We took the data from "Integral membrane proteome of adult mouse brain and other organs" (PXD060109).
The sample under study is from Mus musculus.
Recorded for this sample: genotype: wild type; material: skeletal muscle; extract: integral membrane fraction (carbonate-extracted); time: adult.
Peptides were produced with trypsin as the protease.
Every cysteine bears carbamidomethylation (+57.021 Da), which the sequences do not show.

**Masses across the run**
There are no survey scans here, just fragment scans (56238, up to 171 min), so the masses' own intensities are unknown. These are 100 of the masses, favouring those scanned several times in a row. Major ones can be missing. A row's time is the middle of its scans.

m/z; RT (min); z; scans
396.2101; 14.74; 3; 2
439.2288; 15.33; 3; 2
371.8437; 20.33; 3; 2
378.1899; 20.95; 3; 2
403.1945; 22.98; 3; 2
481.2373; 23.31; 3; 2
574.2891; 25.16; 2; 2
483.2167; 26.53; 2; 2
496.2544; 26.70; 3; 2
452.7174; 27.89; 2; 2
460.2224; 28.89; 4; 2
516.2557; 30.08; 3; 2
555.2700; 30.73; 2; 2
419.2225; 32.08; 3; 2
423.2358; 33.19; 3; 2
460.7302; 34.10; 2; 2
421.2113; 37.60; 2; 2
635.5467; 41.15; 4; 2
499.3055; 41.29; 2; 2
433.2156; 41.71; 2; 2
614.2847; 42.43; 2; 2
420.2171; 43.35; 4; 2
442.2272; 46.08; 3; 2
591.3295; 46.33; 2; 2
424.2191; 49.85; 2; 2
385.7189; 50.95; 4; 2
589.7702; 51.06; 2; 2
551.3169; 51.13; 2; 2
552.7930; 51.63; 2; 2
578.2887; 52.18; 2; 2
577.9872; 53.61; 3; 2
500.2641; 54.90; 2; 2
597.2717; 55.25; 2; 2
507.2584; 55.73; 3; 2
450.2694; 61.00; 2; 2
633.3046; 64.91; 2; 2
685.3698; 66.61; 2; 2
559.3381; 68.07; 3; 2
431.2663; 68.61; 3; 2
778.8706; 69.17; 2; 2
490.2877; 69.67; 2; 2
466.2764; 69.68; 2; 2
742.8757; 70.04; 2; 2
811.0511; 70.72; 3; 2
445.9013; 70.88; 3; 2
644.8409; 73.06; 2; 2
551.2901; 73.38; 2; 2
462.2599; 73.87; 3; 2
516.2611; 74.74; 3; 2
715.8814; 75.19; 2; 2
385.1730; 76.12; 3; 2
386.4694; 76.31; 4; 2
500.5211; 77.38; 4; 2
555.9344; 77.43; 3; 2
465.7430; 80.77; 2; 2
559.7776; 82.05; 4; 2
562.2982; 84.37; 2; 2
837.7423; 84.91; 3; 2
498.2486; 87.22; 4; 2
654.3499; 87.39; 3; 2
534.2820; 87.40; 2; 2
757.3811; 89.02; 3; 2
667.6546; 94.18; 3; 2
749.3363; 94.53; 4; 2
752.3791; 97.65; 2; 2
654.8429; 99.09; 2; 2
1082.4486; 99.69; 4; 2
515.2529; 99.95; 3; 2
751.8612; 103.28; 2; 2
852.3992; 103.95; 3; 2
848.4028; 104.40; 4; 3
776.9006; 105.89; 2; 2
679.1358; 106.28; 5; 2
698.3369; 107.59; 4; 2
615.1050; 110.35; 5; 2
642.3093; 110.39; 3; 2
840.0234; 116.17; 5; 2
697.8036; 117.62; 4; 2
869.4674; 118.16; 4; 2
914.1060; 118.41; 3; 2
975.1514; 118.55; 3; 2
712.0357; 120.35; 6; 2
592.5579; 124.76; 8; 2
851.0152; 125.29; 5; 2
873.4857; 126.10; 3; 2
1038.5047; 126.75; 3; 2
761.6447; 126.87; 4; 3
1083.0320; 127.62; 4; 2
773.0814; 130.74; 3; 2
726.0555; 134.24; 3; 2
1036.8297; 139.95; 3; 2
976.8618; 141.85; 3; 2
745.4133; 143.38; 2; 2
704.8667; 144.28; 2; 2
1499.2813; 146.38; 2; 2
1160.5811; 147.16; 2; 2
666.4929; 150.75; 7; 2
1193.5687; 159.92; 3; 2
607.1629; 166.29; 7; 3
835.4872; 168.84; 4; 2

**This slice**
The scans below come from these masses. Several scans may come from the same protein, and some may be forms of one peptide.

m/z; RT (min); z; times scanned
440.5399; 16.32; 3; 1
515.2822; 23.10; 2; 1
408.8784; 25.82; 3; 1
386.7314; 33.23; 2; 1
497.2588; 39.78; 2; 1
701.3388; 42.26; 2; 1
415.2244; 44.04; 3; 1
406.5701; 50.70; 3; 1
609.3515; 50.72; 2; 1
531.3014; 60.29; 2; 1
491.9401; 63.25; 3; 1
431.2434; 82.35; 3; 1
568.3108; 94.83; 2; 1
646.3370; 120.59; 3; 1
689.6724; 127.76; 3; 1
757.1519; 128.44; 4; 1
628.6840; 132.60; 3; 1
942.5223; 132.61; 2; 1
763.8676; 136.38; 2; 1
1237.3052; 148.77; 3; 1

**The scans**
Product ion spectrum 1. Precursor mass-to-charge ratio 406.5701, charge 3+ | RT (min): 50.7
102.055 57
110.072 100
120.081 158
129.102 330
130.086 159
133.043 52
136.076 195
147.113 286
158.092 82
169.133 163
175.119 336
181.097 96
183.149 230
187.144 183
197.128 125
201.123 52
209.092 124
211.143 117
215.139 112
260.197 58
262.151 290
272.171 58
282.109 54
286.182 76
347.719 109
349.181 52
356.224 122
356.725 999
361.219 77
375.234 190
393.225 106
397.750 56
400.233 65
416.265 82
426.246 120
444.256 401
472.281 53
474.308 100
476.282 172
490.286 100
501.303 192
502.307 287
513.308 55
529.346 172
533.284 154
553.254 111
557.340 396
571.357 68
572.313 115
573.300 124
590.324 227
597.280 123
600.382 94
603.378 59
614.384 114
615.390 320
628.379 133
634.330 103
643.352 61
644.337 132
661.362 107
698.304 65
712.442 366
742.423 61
Candidate: RVSTLANTLSR
Estimated probability: 0.99
Source protein: Perilipin-1 (Plin1, Q8CGN5)
Peak identities:
mz,ion
175.119,y1 +R
262.151,y2 +S
375.234,y3 +L
476.282,y4 +T
590.324,y5 +N
661.362,y6 +A
444.256,b4
557.340,b5 +L
628.379,b6 +A
742.423,b7 +N
158.092,y1-NH3
572.313,y5-H2O
573.300,y5-NH3
643.352,y6-H2O
644.337,y6-NH3
120.081,b2-NH3 2+
426.246,b4-H2O
529.346,a5
600.382,a6

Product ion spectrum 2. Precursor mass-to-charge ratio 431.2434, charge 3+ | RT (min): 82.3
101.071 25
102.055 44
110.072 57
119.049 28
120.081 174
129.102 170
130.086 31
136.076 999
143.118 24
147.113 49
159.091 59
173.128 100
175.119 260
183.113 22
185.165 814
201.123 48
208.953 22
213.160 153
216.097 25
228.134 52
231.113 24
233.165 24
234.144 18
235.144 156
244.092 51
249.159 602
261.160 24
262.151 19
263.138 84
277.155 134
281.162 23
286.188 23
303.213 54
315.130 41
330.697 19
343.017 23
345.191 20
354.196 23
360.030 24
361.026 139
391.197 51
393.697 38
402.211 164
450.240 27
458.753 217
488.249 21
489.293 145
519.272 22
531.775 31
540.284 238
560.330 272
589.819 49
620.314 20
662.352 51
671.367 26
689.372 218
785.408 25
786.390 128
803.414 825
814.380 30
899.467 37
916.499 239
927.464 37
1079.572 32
Candidate: LVYLNEAWKR
Estimated probability: 0.99
Source protein: Vitamin K epoxide reductase complex subunit 1-like protein 1 (Vkorc1l1, Q6TEK5)
Peak identities:
mz,ion
175.119,y1 +R
303.213,y2 +K
489.293,y3 +W
560.330,y4 +A
689.372,y5 +E
345.191,y5 2+
402.211,y6 2+ +N
916.499,y7 +L
458.753,y7 2+
1079.572,y8 +Y
540.284,y8 2+
589.819,y9 2+ +V
213.160,b2 +LV
286.188,y2-NH3
671.367,y5-H2O
393.697,y6-NH3 2+
899.467,y7-NH3
450.240,y7-NH3 2+
531.775,y8-NH3 2+
185.165,a2
216.097,int. NE-CO
228.134,int. LN
235.144,int. VY-CO
244.092,int. NE
249.159,int. YL-CO
263.138,int. VY
277.155,int. YL
315.130,int. NEA
391.197,int. YLN
102.055,imm E
136.076,imm Y
159.091,imm W

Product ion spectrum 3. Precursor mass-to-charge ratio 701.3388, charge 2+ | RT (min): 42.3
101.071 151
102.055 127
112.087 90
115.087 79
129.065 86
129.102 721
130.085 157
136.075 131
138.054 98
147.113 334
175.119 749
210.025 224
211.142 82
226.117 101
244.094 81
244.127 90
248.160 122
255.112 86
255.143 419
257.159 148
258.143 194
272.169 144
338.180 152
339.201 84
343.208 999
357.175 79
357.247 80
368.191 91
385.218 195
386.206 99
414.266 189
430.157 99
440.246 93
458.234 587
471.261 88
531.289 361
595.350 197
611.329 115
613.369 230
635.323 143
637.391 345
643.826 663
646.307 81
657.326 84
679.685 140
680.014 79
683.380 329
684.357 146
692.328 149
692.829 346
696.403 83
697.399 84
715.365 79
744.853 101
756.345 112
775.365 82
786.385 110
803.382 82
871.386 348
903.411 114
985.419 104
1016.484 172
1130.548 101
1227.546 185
Candidate: DRNLQEDNLER
Estimated probability: 0.99
Source protein: Transmembrane emp24 domain-containing protein 1 (Tmed1, Q3V009)
Peak identities:
mz,ion
175.119,y1 +R
531.289,y4 +NLE
646.307,y5 +D
775.365,y6 +E
903.411,y7 +Q
1016.484,y8 +L
1130.548,y9 +N
643.826,y10 2+ +R
871.386,b7
985.419,b8 +N
1227.546,b10 +LE
635.323,y10-NH3 2+
255.112,b2-NH3
692.328,parent-H2O 2+
692.829,parent-NH3 2+
357.175,int. NLE
101.071,imm Q
102.055,imm E
112.087,imm R-NH3

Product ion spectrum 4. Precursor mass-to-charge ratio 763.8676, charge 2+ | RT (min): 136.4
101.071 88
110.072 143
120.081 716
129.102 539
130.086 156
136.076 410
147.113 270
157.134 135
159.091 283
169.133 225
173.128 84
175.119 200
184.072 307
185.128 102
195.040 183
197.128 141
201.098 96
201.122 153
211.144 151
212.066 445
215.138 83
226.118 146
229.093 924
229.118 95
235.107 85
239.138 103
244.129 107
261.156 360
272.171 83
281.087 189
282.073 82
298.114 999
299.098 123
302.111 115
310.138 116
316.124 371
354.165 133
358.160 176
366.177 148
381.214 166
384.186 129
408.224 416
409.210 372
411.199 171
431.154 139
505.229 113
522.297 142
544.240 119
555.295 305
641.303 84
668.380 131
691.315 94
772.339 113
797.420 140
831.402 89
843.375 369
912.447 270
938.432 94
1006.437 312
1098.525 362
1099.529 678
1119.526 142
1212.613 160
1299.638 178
Candidate: NNSIWDELFFNK
Estimated probability: 0.99
Source protein: Long-chain-fatty-acid--CoA ligase 6 (Acsl6, Q91WC3)
Peak identities:
mz,ion
147.113,y1 +K
261.156,y2 +N
408.224,y3 +F
555.295,y4 +F
668.380,y5 +L
797.420,y6 +E
912.447,y7 +D
1098.525,y8 +W
229.093,b2 +NN
316.124,b3 +S
129.102,y1-H2O
130.086,y1-NH3
244.129,y2-NH3
212.066,b2-NH3
298.114,b3-H2O
299.098,b3-NH3
411.199,b4-H2O
201.098,a2
173.128,int. SI-CO
201.122,int. SI
302.111,int. WD
358.160,int. DEL
431.154,int. WDE
505.229,int. DELF
544.240,int. IWDE
120.081,imm F
159.091,imm W

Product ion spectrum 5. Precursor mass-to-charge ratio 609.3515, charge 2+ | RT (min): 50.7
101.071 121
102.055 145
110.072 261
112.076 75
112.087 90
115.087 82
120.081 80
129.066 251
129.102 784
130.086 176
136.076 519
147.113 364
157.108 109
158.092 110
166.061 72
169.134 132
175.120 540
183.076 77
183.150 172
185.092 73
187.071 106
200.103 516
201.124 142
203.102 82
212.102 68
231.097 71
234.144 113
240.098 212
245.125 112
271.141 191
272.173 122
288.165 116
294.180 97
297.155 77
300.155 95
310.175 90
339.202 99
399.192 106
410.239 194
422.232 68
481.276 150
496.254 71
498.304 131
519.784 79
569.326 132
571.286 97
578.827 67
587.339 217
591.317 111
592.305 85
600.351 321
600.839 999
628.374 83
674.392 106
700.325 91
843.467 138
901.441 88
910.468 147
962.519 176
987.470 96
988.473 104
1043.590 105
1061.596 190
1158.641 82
Candidate: RVSTLANTLSR
Estimated probability: 0.99
Source protein: Perilipin-1 (Plin1, Q8CGN5)
Peak identities:
mz,ion
175.120,y1 +R
962.519,y9
1061.596,y10 +V
628.374,b6
843.467,b8 +NT
422.232,b8 2+
1043.590,b10 +LS
157.108,y1-H2O
158.092,y1-NH3
245.125,y2-NH3
600.351,parent-H2O 2+
600.839,parent-NH3 2+
112.087,imm R-NH3

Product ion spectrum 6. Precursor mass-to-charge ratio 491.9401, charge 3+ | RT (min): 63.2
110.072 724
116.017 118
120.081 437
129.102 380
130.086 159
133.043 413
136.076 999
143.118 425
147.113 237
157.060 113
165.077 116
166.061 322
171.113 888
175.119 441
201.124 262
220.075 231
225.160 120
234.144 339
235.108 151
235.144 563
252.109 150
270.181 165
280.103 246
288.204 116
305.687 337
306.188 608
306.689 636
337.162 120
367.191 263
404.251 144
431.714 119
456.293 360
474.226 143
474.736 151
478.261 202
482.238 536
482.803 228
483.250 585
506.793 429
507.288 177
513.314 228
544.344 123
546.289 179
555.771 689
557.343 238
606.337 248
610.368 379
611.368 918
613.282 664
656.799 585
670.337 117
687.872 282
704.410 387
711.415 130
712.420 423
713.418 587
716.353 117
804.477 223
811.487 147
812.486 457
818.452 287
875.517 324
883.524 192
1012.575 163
Candidate: VYAQHAVSTLGISK
Estimated probability: 0.99
Source protein: Inactive hydroxysteroid dehydrogenase-like protein 1 (Hsdl1, Q8BTX9)
Peak identities:
mz,ion
147.113,y1 +K
234.144,y2 +S
404.251,y4 +GI
804.477,y8
875.517,y9 +A
1012.575,y10 +H
506.793,y10 2+
606.337,y12 2+ +AQ
687.872,y13 2+ +Y
670.337,b6
129.102,y1-H2O
130.086,y1-NH3
235.144,a2
337.162,int. AQH
110.072,imm H
136.076,imm Y

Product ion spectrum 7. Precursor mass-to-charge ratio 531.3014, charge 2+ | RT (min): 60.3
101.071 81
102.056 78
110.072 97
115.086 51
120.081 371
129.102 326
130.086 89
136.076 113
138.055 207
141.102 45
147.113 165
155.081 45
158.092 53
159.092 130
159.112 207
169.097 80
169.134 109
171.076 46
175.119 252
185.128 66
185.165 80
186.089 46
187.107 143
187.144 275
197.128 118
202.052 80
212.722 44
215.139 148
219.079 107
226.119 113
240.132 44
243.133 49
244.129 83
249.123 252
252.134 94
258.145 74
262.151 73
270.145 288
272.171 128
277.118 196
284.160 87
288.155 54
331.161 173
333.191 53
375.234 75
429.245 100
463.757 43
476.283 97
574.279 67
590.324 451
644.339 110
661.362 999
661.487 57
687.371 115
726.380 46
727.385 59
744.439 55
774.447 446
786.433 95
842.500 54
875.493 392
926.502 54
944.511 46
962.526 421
Against scan 5, this peptide measures about 156.10 Da lighter. Shared peaks include that scan's y1 and y9. Moved by the same mass: scan 5's b8 to 687.371 (b7 here).
Candidate: VSTLANTLSR
Estimated probability: 0.99
Source protein: Perilipin-1 (Plin1, Q8CGN5)
Peak identities:
mz,ion
175.119,y1 +R
262.151,y2 +S
375.234,y3 +L
476.283,y4 +T
590.324,y5 +N
661.362,y6 +A
774.447,y7 +L
875.493,y8 +T
962.526,y9 +S
187.107,b2 +VS
288.155,b3 +T
687.371,b7
158.092,y1-NH3
644.339,y6-NH3
429.245,y8-H2O 2+
944.511,y9-H2O
169.097,b2-H2O
270.145,b3-H2O
159.112,a2
185.128,int. LA
187.144,int. TL-CO
197.128,int. TL-H2O
215.139,int. TL

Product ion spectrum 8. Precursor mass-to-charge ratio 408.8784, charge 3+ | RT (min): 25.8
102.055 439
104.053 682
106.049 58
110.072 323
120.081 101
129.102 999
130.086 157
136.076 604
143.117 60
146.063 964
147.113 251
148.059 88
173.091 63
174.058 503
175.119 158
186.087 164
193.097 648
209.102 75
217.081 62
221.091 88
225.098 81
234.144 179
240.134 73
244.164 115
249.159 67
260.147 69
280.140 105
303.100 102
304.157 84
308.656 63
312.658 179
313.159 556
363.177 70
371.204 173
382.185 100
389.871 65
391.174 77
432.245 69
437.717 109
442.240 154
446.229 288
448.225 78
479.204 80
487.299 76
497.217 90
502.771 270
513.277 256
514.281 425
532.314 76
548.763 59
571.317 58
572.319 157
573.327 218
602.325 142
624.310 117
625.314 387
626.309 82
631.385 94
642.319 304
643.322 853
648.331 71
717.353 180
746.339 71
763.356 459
Candidate: GYLKDEDRTK
Estimated probability: 0.99
Source protein: Long-chain-fatty-acid--CoA ligase 6 (Acsl6, Q91WC3)
Peak identities:
mz,ion
147.113,y1 +K
260.147,y4 2+ +DRT
648.331,y5 +E
763.356,y6 +D
382.185,y6 2+
446.229,y7 2+ +K
502.771,y8 2+ +L
389.871,y9 3+ +Y
221.091,b2 +GY
129.102,y1-H2O
130.086,y1-NH3
437.717,y7-NH3 2+
193.097,a2
102.055,imm E
136.076,imm Y

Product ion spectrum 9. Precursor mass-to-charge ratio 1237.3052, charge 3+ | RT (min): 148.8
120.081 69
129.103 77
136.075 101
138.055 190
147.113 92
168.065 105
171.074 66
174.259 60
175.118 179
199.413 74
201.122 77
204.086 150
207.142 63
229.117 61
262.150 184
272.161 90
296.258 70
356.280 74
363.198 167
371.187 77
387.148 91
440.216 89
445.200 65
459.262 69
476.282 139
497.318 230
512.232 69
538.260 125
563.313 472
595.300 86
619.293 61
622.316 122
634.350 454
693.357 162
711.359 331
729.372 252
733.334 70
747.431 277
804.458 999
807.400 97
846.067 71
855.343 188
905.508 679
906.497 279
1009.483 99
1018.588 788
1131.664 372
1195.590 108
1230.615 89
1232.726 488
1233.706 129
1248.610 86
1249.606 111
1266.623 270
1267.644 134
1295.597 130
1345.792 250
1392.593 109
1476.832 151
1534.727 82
Candidate: SLASTPTAPSNPAAPDNAAQEELMITLITGLASLTSR
Estimated probability: 0.99
Source protein: Mitofusin-1 (Mfn1, Q811U4)
Peak identities:
mz,ion
175.118,y1 +R
262.150,y2 +S
363.198,y3 +T
476.282,y4 +L
563.313,y5 +S
634.350,y6 +A
747.431,y7 +L
804.458,y8 +G
905.508,y9 +T
1018.588,y10 +I
1131.664,y11 +L
1232.726,y12 +T
1345.792,y13 +I
1476.832,y14 +M
201.122,b2 +SL
272.161,b3 +A
729.372,b8
1195.590,b13
1266.623,b14 +A
459.262,y4-NH3
711.359,b8-H2O
1009.483,b11-H2O
1248.610,b14-H2O
1249.606,b14-NH3
387.148,int. QEE
538.260,int. PSNPAA

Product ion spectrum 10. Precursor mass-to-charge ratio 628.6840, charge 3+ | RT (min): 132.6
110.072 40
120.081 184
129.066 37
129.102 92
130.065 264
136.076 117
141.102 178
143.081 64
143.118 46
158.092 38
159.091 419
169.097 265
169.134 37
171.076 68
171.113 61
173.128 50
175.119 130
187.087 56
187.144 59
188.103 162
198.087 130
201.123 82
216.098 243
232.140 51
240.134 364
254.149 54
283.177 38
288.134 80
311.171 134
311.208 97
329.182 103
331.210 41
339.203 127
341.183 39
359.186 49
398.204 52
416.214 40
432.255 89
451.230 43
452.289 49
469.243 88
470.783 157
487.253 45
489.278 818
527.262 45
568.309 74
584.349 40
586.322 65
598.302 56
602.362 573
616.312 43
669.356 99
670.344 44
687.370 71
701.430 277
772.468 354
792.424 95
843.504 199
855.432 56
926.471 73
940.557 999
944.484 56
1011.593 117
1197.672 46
Candidate: NTISAVTWAPAAVLGTVGR
Estimated probability: 0.99
Source protein: Perilipin-1 (Plin1, Q8CGN5)
Peak identities:
mz,ion
175.119,y1 +R
232.140,y2 +G
331.210,y3 +V
432.255,y4 +T
489.278,y5 +G
602.362,y6 +L
701.430,y7 +V
772.468,y8 +A
843.504,y9 +A
940.557,y10 +P
470.783,y10 2+
1011.593,y11 +A
1197.672,y12 +W
216.098,b2 +NT
329.182,b3 +I
416.214,b4 +S
487.253,b5 +A
586.322,b6 +V
687.370,b7 +T
944.484,b9 +WA
158.092,y1-NH3
584.349,y6-H2O
198.087,b2-H2O
311.171,b3-H2O
398.204,b4-H2O
469.243,b5-H2O
568.309,b6-H2O
669.356,b7-H2O
670.344,b7-NH3
855.432,b8-H2O
926.471,b9-H2O
188.103,a2
141.102,int. AP-CO
143.081,int. AA
143.118,int. AV-CO
169.097,int. AP
171.113,int. AV
173.128,int. IS-CO
201.123,int. IS
240.134,int. APA
288.134,int. TW
339.203,int. PAAV
452.289,int. PAAVL
159.091,imm W

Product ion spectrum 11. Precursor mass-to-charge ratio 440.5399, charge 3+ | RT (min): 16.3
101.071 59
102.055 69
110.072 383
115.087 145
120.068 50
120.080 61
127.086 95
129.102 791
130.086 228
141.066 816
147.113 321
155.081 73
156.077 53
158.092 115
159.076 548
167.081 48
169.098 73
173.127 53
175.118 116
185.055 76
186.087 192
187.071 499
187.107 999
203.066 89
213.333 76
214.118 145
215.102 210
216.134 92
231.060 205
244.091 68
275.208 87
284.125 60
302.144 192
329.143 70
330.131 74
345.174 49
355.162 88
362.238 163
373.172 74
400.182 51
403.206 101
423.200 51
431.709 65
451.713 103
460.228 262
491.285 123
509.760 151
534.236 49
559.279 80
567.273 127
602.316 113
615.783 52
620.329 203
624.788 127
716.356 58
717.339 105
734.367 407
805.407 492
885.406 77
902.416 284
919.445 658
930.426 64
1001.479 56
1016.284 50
Candidate: ADDVNANEESKK
Estimated probability: 0.99
Source protein: Lymphatic vessel endothelial hyaluronic acid receptor 1 (Lyve1, Q8BHC0)
Peak identities:
mz,ion
147.113,y1 +K
275.208,y2 +K
362.238,y3 +S
491.285,y4 +E
620.329,y5 +E
734.367,y6 +N
805.407,y7 +A
403.206,y7 2+
919.445,y8 +N
460.228,y8 2+
509.760,y9 2+ +V
567.273,y10 2+ +D
624.788,y11 2+ +D
187.071,b2 +AD
129.102,y1-H2O
130.086,y1-NH3
602.316,y5-H2O
716.356,y6-H2O
717.339,y6-NH3
902.416,y8-NH3
451.713,y8-NH3 2+
1001.479,y9-NH3
615.783,y11-H2O 2+
159.076,a2
158.092,int. NA-CO
186.087,int. NA
187.107,int. DV-CO
203.066,int. DD-CO
214.118,int. VN
215.102,int. DV
216.134,int. SK
231.060,int. DD
244.091,int. NE
329.143,int. DVN
330.131,int. DDV
345.174,int. ESK
400.182,int. DVNA
102.055,imm E

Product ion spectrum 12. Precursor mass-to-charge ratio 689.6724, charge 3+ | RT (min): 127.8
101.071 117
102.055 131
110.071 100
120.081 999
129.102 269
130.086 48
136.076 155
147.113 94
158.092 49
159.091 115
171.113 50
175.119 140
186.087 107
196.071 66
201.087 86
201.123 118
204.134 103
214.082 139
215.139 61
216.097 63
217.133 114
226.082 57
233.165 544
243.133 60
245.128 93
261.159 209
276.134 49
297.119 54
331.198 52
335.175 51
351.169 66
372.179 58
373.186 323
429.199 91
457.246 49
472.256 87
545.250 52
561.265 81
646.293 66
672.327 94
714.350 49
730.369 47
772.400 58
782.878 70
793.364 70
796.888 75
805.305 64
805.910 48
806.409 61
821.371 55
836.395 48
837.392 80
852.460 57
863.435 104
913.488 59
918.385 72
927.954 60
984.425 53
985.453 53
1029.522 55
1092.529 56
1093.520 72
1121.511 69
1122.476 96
Candidate: none found

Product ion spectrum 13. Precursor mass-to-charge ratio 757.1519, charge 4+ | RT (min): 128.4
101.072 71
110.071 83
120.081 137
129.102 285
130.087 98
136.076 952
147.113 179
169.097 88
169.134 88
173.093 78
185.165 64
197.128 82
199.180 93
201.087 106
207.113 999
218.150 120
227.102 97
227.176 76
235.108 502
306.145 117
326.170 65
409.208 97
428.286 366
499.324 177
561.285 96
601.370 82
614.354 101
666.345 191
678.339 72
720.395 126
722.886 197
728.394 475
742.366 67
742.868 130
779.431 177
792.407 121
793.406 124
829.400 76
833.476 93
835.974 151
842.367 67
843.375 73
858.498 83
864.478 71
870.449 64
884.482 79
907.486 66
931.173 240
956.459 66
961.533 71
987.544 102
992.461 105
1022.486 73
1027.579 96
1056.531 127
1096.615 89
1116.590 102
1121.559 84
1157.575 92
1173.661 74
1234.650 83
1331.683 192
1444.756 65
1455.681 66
Candidate: AYAEELASHGLNVILISQEEEKLQAAAK
Estimated probability: 0.99
Source protein: Inactive hydroxysteroid dehydrogenase-like protein 1 (Hsdl1, Q8BTX9)
Peak identities:
mz,ion
147.113,y1 +K
218.150,y2 +A
601.370,y6
858.498,y8 +EK
987.544,y9 +E
1116.590,y10 +E
1331.683,y12 +SQ
666.345,y12 2+
1444.756,y13 +I
722.886,y13 2+
779.431,y14 2+ +L
835.974,y15 2+ +I
1027.579,y19 2+
864.478,y24 3+
907.486,y25 3+ +E
931.173,y26 3+ +A
235.108,b2 +AY
306.145,b3 +A
678.339,b13 2+
129.102,y1-H2O
130.087,y1-NH3
207.113,a2
173.093,int. AE-CO
199.180,int. IL-CO
201.087,int. AE
227.176,int. IL
101.072,imm Q
110.071,imm H
136.076,imm Y
Likely also present: SKIVEYLQSYDEITAMTGDGVNDAPALK (4+, m/z 757.88): b4 428.286, y5 499.324, y6 614.354, b6 720.395, y7 728.394, b7 833.476, y9 884.482, b8 961.533, y11 1056.531, y12 1157.575

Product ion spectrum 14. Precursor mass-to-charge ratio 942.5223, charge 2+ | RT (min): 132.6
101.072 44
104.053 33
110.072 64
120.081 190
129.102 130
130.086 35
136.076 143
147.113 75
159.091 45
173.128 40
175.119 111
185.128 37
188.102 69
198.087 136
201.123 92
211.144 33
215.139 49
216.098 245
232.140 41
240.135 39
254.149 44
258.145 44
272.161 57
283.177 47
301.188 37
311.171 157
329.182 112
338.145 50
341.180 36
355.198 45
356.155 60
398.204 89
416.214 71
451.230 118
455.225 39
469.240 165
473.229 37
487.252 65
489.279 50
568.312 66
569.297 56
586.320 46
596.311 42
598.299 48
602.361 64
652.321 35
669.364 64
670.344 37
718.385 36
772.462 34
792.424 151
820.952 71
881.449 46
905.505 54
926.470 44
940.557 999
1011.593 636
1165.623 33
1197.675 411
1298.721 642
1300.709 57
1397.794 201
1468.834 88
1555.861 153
Same neutral mass as scan 10, in a different charge state and at about the same time. Recurring here: that scan's y1, y2, y5, y6, y8, y10, y11 and y12.
Candidate: NTISAVTWAPAAVLGTVGR
Estimated probability: 0.99
Source protein: Perilipin-1 (Plin1, Q8CGN5)
Peak identities:
mz,ion
175.119,y1 +R
232.140,y2 +G
489.279,y5 +GTV
602.361,y6 +L
772.462,y8 +AV
940.557,y10 +PA
1011.593,y11 +A
1197.675,y12 +W
1298.721,y13 +T
1397.794,y14 +V
1468.834,y15 +A
1555.861,y16 +S
216.098,b2 +NT
329.182,b3 +I
416.214,b4 +S
487.252,b5 +A
586.320,b6 +V
198.087,b2-H2O
311.171,b3-H2O
398.204,b4-H2O
469.240,b5-H2O
568.312,b6-H2O
569.297,b6-NH3
670.344,b7-NH3
926.470,b9-H2O
188.102,a2
301.188,a3
173.128,int. IS-CO
201.123,int. IS
215.139,int. TI
240.135,int. APA
254.149,int. ISA-H2O
258.145,int. SAV
272.161,int. ISA
159.091,imm W

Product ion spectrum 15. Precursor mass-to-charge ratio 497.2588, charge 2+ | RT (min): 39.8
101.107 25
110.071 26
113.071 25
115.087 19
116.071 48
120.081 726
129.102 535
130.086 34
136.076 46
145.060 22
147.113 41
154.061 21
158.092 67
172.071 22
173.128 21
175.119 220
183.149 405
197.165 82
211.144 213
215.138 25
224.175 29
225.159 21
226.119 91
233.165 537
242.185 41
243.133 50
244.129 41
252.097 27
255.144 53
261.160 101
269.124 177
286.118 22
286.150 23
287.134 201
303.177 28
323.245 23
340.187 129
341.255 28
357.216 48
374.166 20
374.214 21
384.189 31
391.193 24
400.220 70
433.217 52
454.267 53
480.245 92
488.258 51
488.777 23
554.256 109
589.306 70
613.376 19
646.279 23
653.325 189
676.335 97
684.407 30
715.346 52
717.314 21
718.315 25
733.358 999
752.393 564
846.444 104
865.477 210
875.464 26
Candidate: FLGSTNAQR
Estimated probability: 0.99
Source protein: Mitofusin-1 (Mfn1, Q811U4)
Peak identities:
mz,ion
175.119,y1 +R
303.177,y2 +Q
374.214,y3 +A
488.258,y4 +N
589.306,y5 +T
676.335,y6 +S
733.358,y7 +G
846.444,y8 +L
261.160,b2 +FL
158.092,y1-NH3
286.150,y2-NH3
715.346,y7-H2O
233.165,a2
145.060,int. GS
269.124,int. TNA-H2O
287.134,int. TNA
374.166,int. STNA
120.081,imm F

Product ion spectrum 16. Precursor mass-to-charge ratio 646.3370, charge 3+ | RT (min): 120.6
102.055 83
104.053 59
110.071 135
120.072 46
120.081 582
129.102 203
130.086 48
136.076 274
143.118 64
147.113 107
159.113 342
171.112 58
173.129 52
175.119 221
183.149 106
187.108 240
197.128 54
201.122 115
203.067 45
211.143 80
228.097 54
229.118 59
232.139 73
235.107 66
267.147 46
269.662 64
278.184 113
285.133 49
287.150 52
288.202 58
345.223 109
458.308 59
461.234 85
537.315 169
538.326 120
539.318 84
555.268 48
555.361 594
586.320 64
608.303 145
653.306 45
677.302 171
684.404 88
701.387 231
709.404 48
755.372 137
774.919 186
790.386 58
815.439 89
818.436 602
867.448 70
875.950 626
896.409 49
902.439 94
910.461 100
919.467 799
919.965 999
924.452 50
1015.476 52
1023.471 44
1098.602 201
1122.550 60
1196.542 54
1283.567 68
Candidate: VSDSFFRPSVMEPILGR
Estimated probability: 0.99
Source protein: Perilipin-1 (Plin1, Q8CGN5)
Peak identities:
mz,ion
175.119,y1 +R
232.139,y2 +G
345.223,y3 +L
458.308,y4 +I
555.361,y5 +P
278.184,y5 2+
684.404,y6 +E
815.439,y7 +M
1098.602,y10 +PSV
701.387,y12 2+ +FR
774.919,y13 2+ +F
818.436,y14 2+ +S
875.950,y15 2+ +D
919.467,y16 2+ +S
187.108,b2 +VS
1122.550,b10
910.461,y16-H2O 2+
159.113,a2
143.118,int. LG-CO
171.112,int. LG
183.149,int. PI-CO
203.067,int. SD
211.143,int. PI
235.107,int. SF
102.055,imm E
104.053,imm M
120.081,imm F
919.965,y16 2+ iso1

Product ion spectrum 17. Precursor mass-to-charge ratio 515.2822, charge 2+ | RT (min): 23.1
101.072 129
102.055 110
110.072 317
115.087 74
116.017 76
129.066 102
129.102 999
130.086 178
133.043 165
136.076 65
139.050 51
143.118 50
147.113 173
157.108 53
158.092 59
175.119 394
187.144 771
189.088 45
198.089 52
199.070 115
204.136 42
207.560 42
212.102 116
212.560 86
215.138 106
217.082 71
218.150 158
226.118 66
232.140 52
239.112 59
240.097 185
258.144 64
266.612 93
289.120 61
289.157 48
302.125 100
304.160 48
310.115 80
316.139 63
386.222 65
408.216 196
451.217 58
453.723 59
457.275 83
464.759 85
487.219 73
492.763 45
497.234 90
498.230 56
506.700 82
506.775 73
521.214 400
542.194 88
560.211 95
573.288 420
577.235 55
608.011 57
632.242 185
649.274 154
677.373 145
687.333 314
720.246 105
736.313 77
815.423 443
Candidate: TIKNPEEAK
Estimated probability: 0.99
Source protein: Lymphatic vessel endothelial hyaluronic acid receptor 1 (Lyve1, Q8BHC0)
Peak identities:
mz,ion
147.113,y1 +K
218.150,y2 +A
573.288,y5 +PEE
687.333,y6 +N
815.423,y7 +K
408.216,y7 2+
464.759,y8 2+ +I
215.138,b2 +TI
457.275,b4 +KN
129.102,y1-H2O
130.086,y1-NH3
187.144,a2
102.055,imm E

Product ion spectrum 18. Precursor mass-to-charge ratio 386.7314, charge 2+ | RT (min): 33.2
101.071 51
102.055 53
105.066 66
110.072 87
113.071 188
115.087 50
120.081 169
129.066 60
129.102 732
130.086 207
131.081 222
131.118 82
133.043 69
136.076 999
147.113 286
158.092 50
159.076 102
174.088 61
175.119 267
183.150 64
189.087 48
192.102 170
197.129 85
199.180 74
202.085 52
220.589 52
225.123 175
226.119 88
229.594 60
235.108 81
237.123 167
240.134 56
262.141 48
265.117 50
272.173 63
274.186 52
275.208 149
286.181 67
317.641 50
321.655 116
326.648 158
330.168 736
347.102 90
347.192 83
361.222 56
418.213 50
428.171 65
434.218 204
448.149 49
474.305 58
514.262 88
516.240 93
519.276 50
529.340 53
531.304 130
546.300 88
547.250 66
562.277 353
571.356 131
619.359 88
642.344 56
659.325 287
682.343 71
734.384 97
Candidate: QLALAEK
Estimated probability: 0.40
Source protein: Ribosomal RNA processing protein 36 homolog (Rrp36, Q3UFY0), if the peptide is right
Peak identities:
mz,ion
147.113,y1 +K
347.192,y3 +AE
531.304,y5 +AL
129.102,y1-H2O
130.086,y1-NH3
330.168,y3-NH3
225.123,b2-NH3
101.071,a1
102.055,imm E

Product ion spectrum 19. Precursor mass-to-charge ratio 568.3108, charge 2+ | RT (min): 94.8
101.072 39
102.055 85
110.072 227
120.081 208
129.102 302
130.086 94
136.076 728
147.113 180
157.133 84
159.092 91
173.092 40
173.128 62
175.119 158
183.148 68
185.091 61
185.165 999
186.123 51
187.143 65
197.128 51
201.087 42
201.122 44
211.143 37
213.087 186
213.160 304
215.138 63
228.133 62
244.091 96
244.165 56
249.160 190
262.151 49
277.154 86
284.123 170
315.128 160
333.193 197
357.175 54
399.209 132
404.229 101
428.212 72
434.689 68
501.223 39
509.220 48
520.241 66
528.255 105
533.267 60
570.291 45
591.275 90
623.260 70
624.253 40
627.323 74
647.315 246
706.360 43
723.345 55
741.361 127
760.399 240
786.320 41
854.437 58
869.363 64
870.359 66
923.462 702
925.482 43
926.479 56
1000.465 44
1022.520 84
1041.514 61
Compared with scan 2, this peptide measures about 156.10 Da lighter. Shared peaks include scan 2's b2. Moved by the same mass: scan 2's y2 to 147.113 (y1 here), y3 to 333.193 (y2 here), y4 to 404.229 (y3 here), y5 to 533.267 (y4 here), y7 to 760.399 (y6 here).
Candidate: LVYLNEAWK
Estimated probability: 0.99
Source protein: Vitamin K epoxide reductase complex subunit 1-like protein 1 (Vkorc1l1, Q6TEK5)
Peak identities:
mz,ion
147.113,y1 +K
333.193,y2 +W
404.229,y3 +A
533.267,y4 +E
647.315,y5 +N
760.399,y6 +L
923.462,y7 +Y
213.160,b2 +LV
129.102,y1-H2O
130.086,y1-NH3
185.165,a2
173.092,int. EA-CO
201.087,int. EA
228.133,int. LN
244.091,int. NE
249.160,int. YL-CO
277.154,int. YL
315.128,int. NEA
357.175,int. LNE
428.212,int. LNEA
520.241,int. YLNE
102.055,imm E
136.076,imm Y
159.092,imm W
Likely also present: QPYHNYTLLPDALNVEHSR (4+, m/z 567.54): y1 175.119, y2 262.151, y3 399.209, y4 528.255, y5 627.323, y6 741.361, y8 925.482

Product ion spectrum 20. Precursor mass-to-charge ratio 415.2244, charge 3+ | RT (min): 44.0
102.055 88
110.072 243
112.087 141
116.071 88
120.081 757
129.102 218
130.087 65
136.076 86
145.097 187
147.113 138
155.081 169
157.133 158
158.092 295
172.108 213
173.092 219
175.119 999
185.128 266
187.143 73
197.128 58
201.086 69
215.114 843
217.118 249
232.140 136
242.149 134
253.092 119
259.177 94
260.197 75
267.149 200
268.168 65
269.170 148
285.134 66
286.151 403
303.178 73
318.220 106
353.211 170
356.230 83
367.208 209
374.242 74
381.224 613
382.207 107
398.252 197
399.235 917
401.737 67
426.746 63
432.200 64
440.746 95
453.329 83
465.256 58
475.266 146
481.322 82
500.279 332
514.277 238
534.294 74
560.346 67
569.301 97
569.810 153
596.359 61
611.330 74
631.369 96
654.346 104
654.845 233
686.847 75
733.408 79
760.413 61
Candidate: FFHDKRPVPT
Estimated probability: 0.90
Source protein: Transmembrane emp24 domain-containing protein 1 (Tmed1, Q3V009)
Peak identities:
mz,ion
217.118,y2 +PT
475.266,y8 2+
432.200,b3 +FFH
514.277,b8 2+
102.055,y1-H2O
267.149,a2
110.072,imm H
112.087,imm R-NH3
120.081,imm F

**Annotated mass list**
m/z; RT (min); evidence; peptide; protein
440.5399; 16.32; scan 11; ADDVNANEESKK; Lyve1
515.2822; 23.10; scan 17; TIKNPEEAK; Lyve1
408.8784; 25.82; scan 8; GYLKDEDRTK; Acsl6
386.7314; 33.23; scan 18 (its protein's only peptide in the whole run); QLALAEK (only a guess); Rrp36, if the peptide is right (rests on one peptide)
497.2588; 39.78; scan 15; FLGSTNAQR; Mfn1
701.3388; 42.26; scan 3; DRNLQEDNLER; Tmed1
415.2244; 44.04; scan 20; FFHDKRPVPT; Tmed1
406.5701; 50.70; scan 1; RVSTLANTLSR; Plin1
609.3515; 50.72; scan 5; RVSTLANTLSR; Plin1
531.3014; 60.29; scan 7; VSTLANTLSR; Plin1
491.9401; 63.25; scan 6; VYAQHAVSTLGISK; Hsdl1
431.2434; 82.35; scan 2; LVYLNEAWKR; Vkorc1l1
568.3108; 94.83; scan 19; LVYLNEAWK; Vkorc1l1
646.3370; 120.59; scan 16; VSDSFFRPSVMEPILGR; Plin1
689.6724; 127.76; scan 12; unlabelled; -
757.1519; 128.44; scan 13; AYAEELASHGLNVILISQEEEKLQAAAK; Hsdl1
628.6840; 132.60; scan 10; NTISAVTWAPAAVLGTVGR; Plin1
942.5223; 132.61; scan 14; NTISAVTWAPAAVLGTVGR; Plin1
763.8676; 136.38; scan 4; NNSIWDELFFNK; Acsl6
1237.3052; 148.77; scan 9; SLASTPTAPSNPAAPDNAAQEELMITLITGLASLTSR; Mfn1

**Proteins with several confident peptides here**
- Scans 1, 5, 7, 10, 14 and 16: 4 peptides of Perilipin-1 (Plin1, Q8CGN5). These scans cover residues 220-230, 347-365 and 491-507 of its 517 residues.
- Scans 2 and 19: 2 peptides of Vitamin K epoxide reductase complex subunit 1-like protein 1 (Vkorc1l1, Q6TEK5). These scans cover residues 160-169 of its 176 residues.
- Scans 3 and 20: 2 peptides of Transmembrane emp24 domain-containing protein 1 (Tmed1, Q3V009). These scans cover residues 182-192 and 218-227 of its 227 residues.
- Scans 4 and 8: 2 peptides of Long-chain-fatty-acid--CoA ligase 6 (Acsl6, Q91WC3). These scans cover residues 408-419 and 518-527 of its 697 residues.
- Scans 6 and 13: 2 peptides of Inactive hydroxysteroid dehydrogenase-like protein 1 (Hsdl1, Q8BTX9). These scans cover residues 82-109 and 274-287 of its 330 residues.
- Scans 9 and 15: 2 peptides of Mitofusin-1 (Mfn1, Q811U4). These scans cover residues 535-543 and 558-594 of its 741 residues.
- Scans 11 and 17: 2 peptides of Lymphatic vessel endothelial hyaluronic acid receptor 1 (Lyve1, Q8BHC0). These scans cover residues 284-304 of its 318 residues.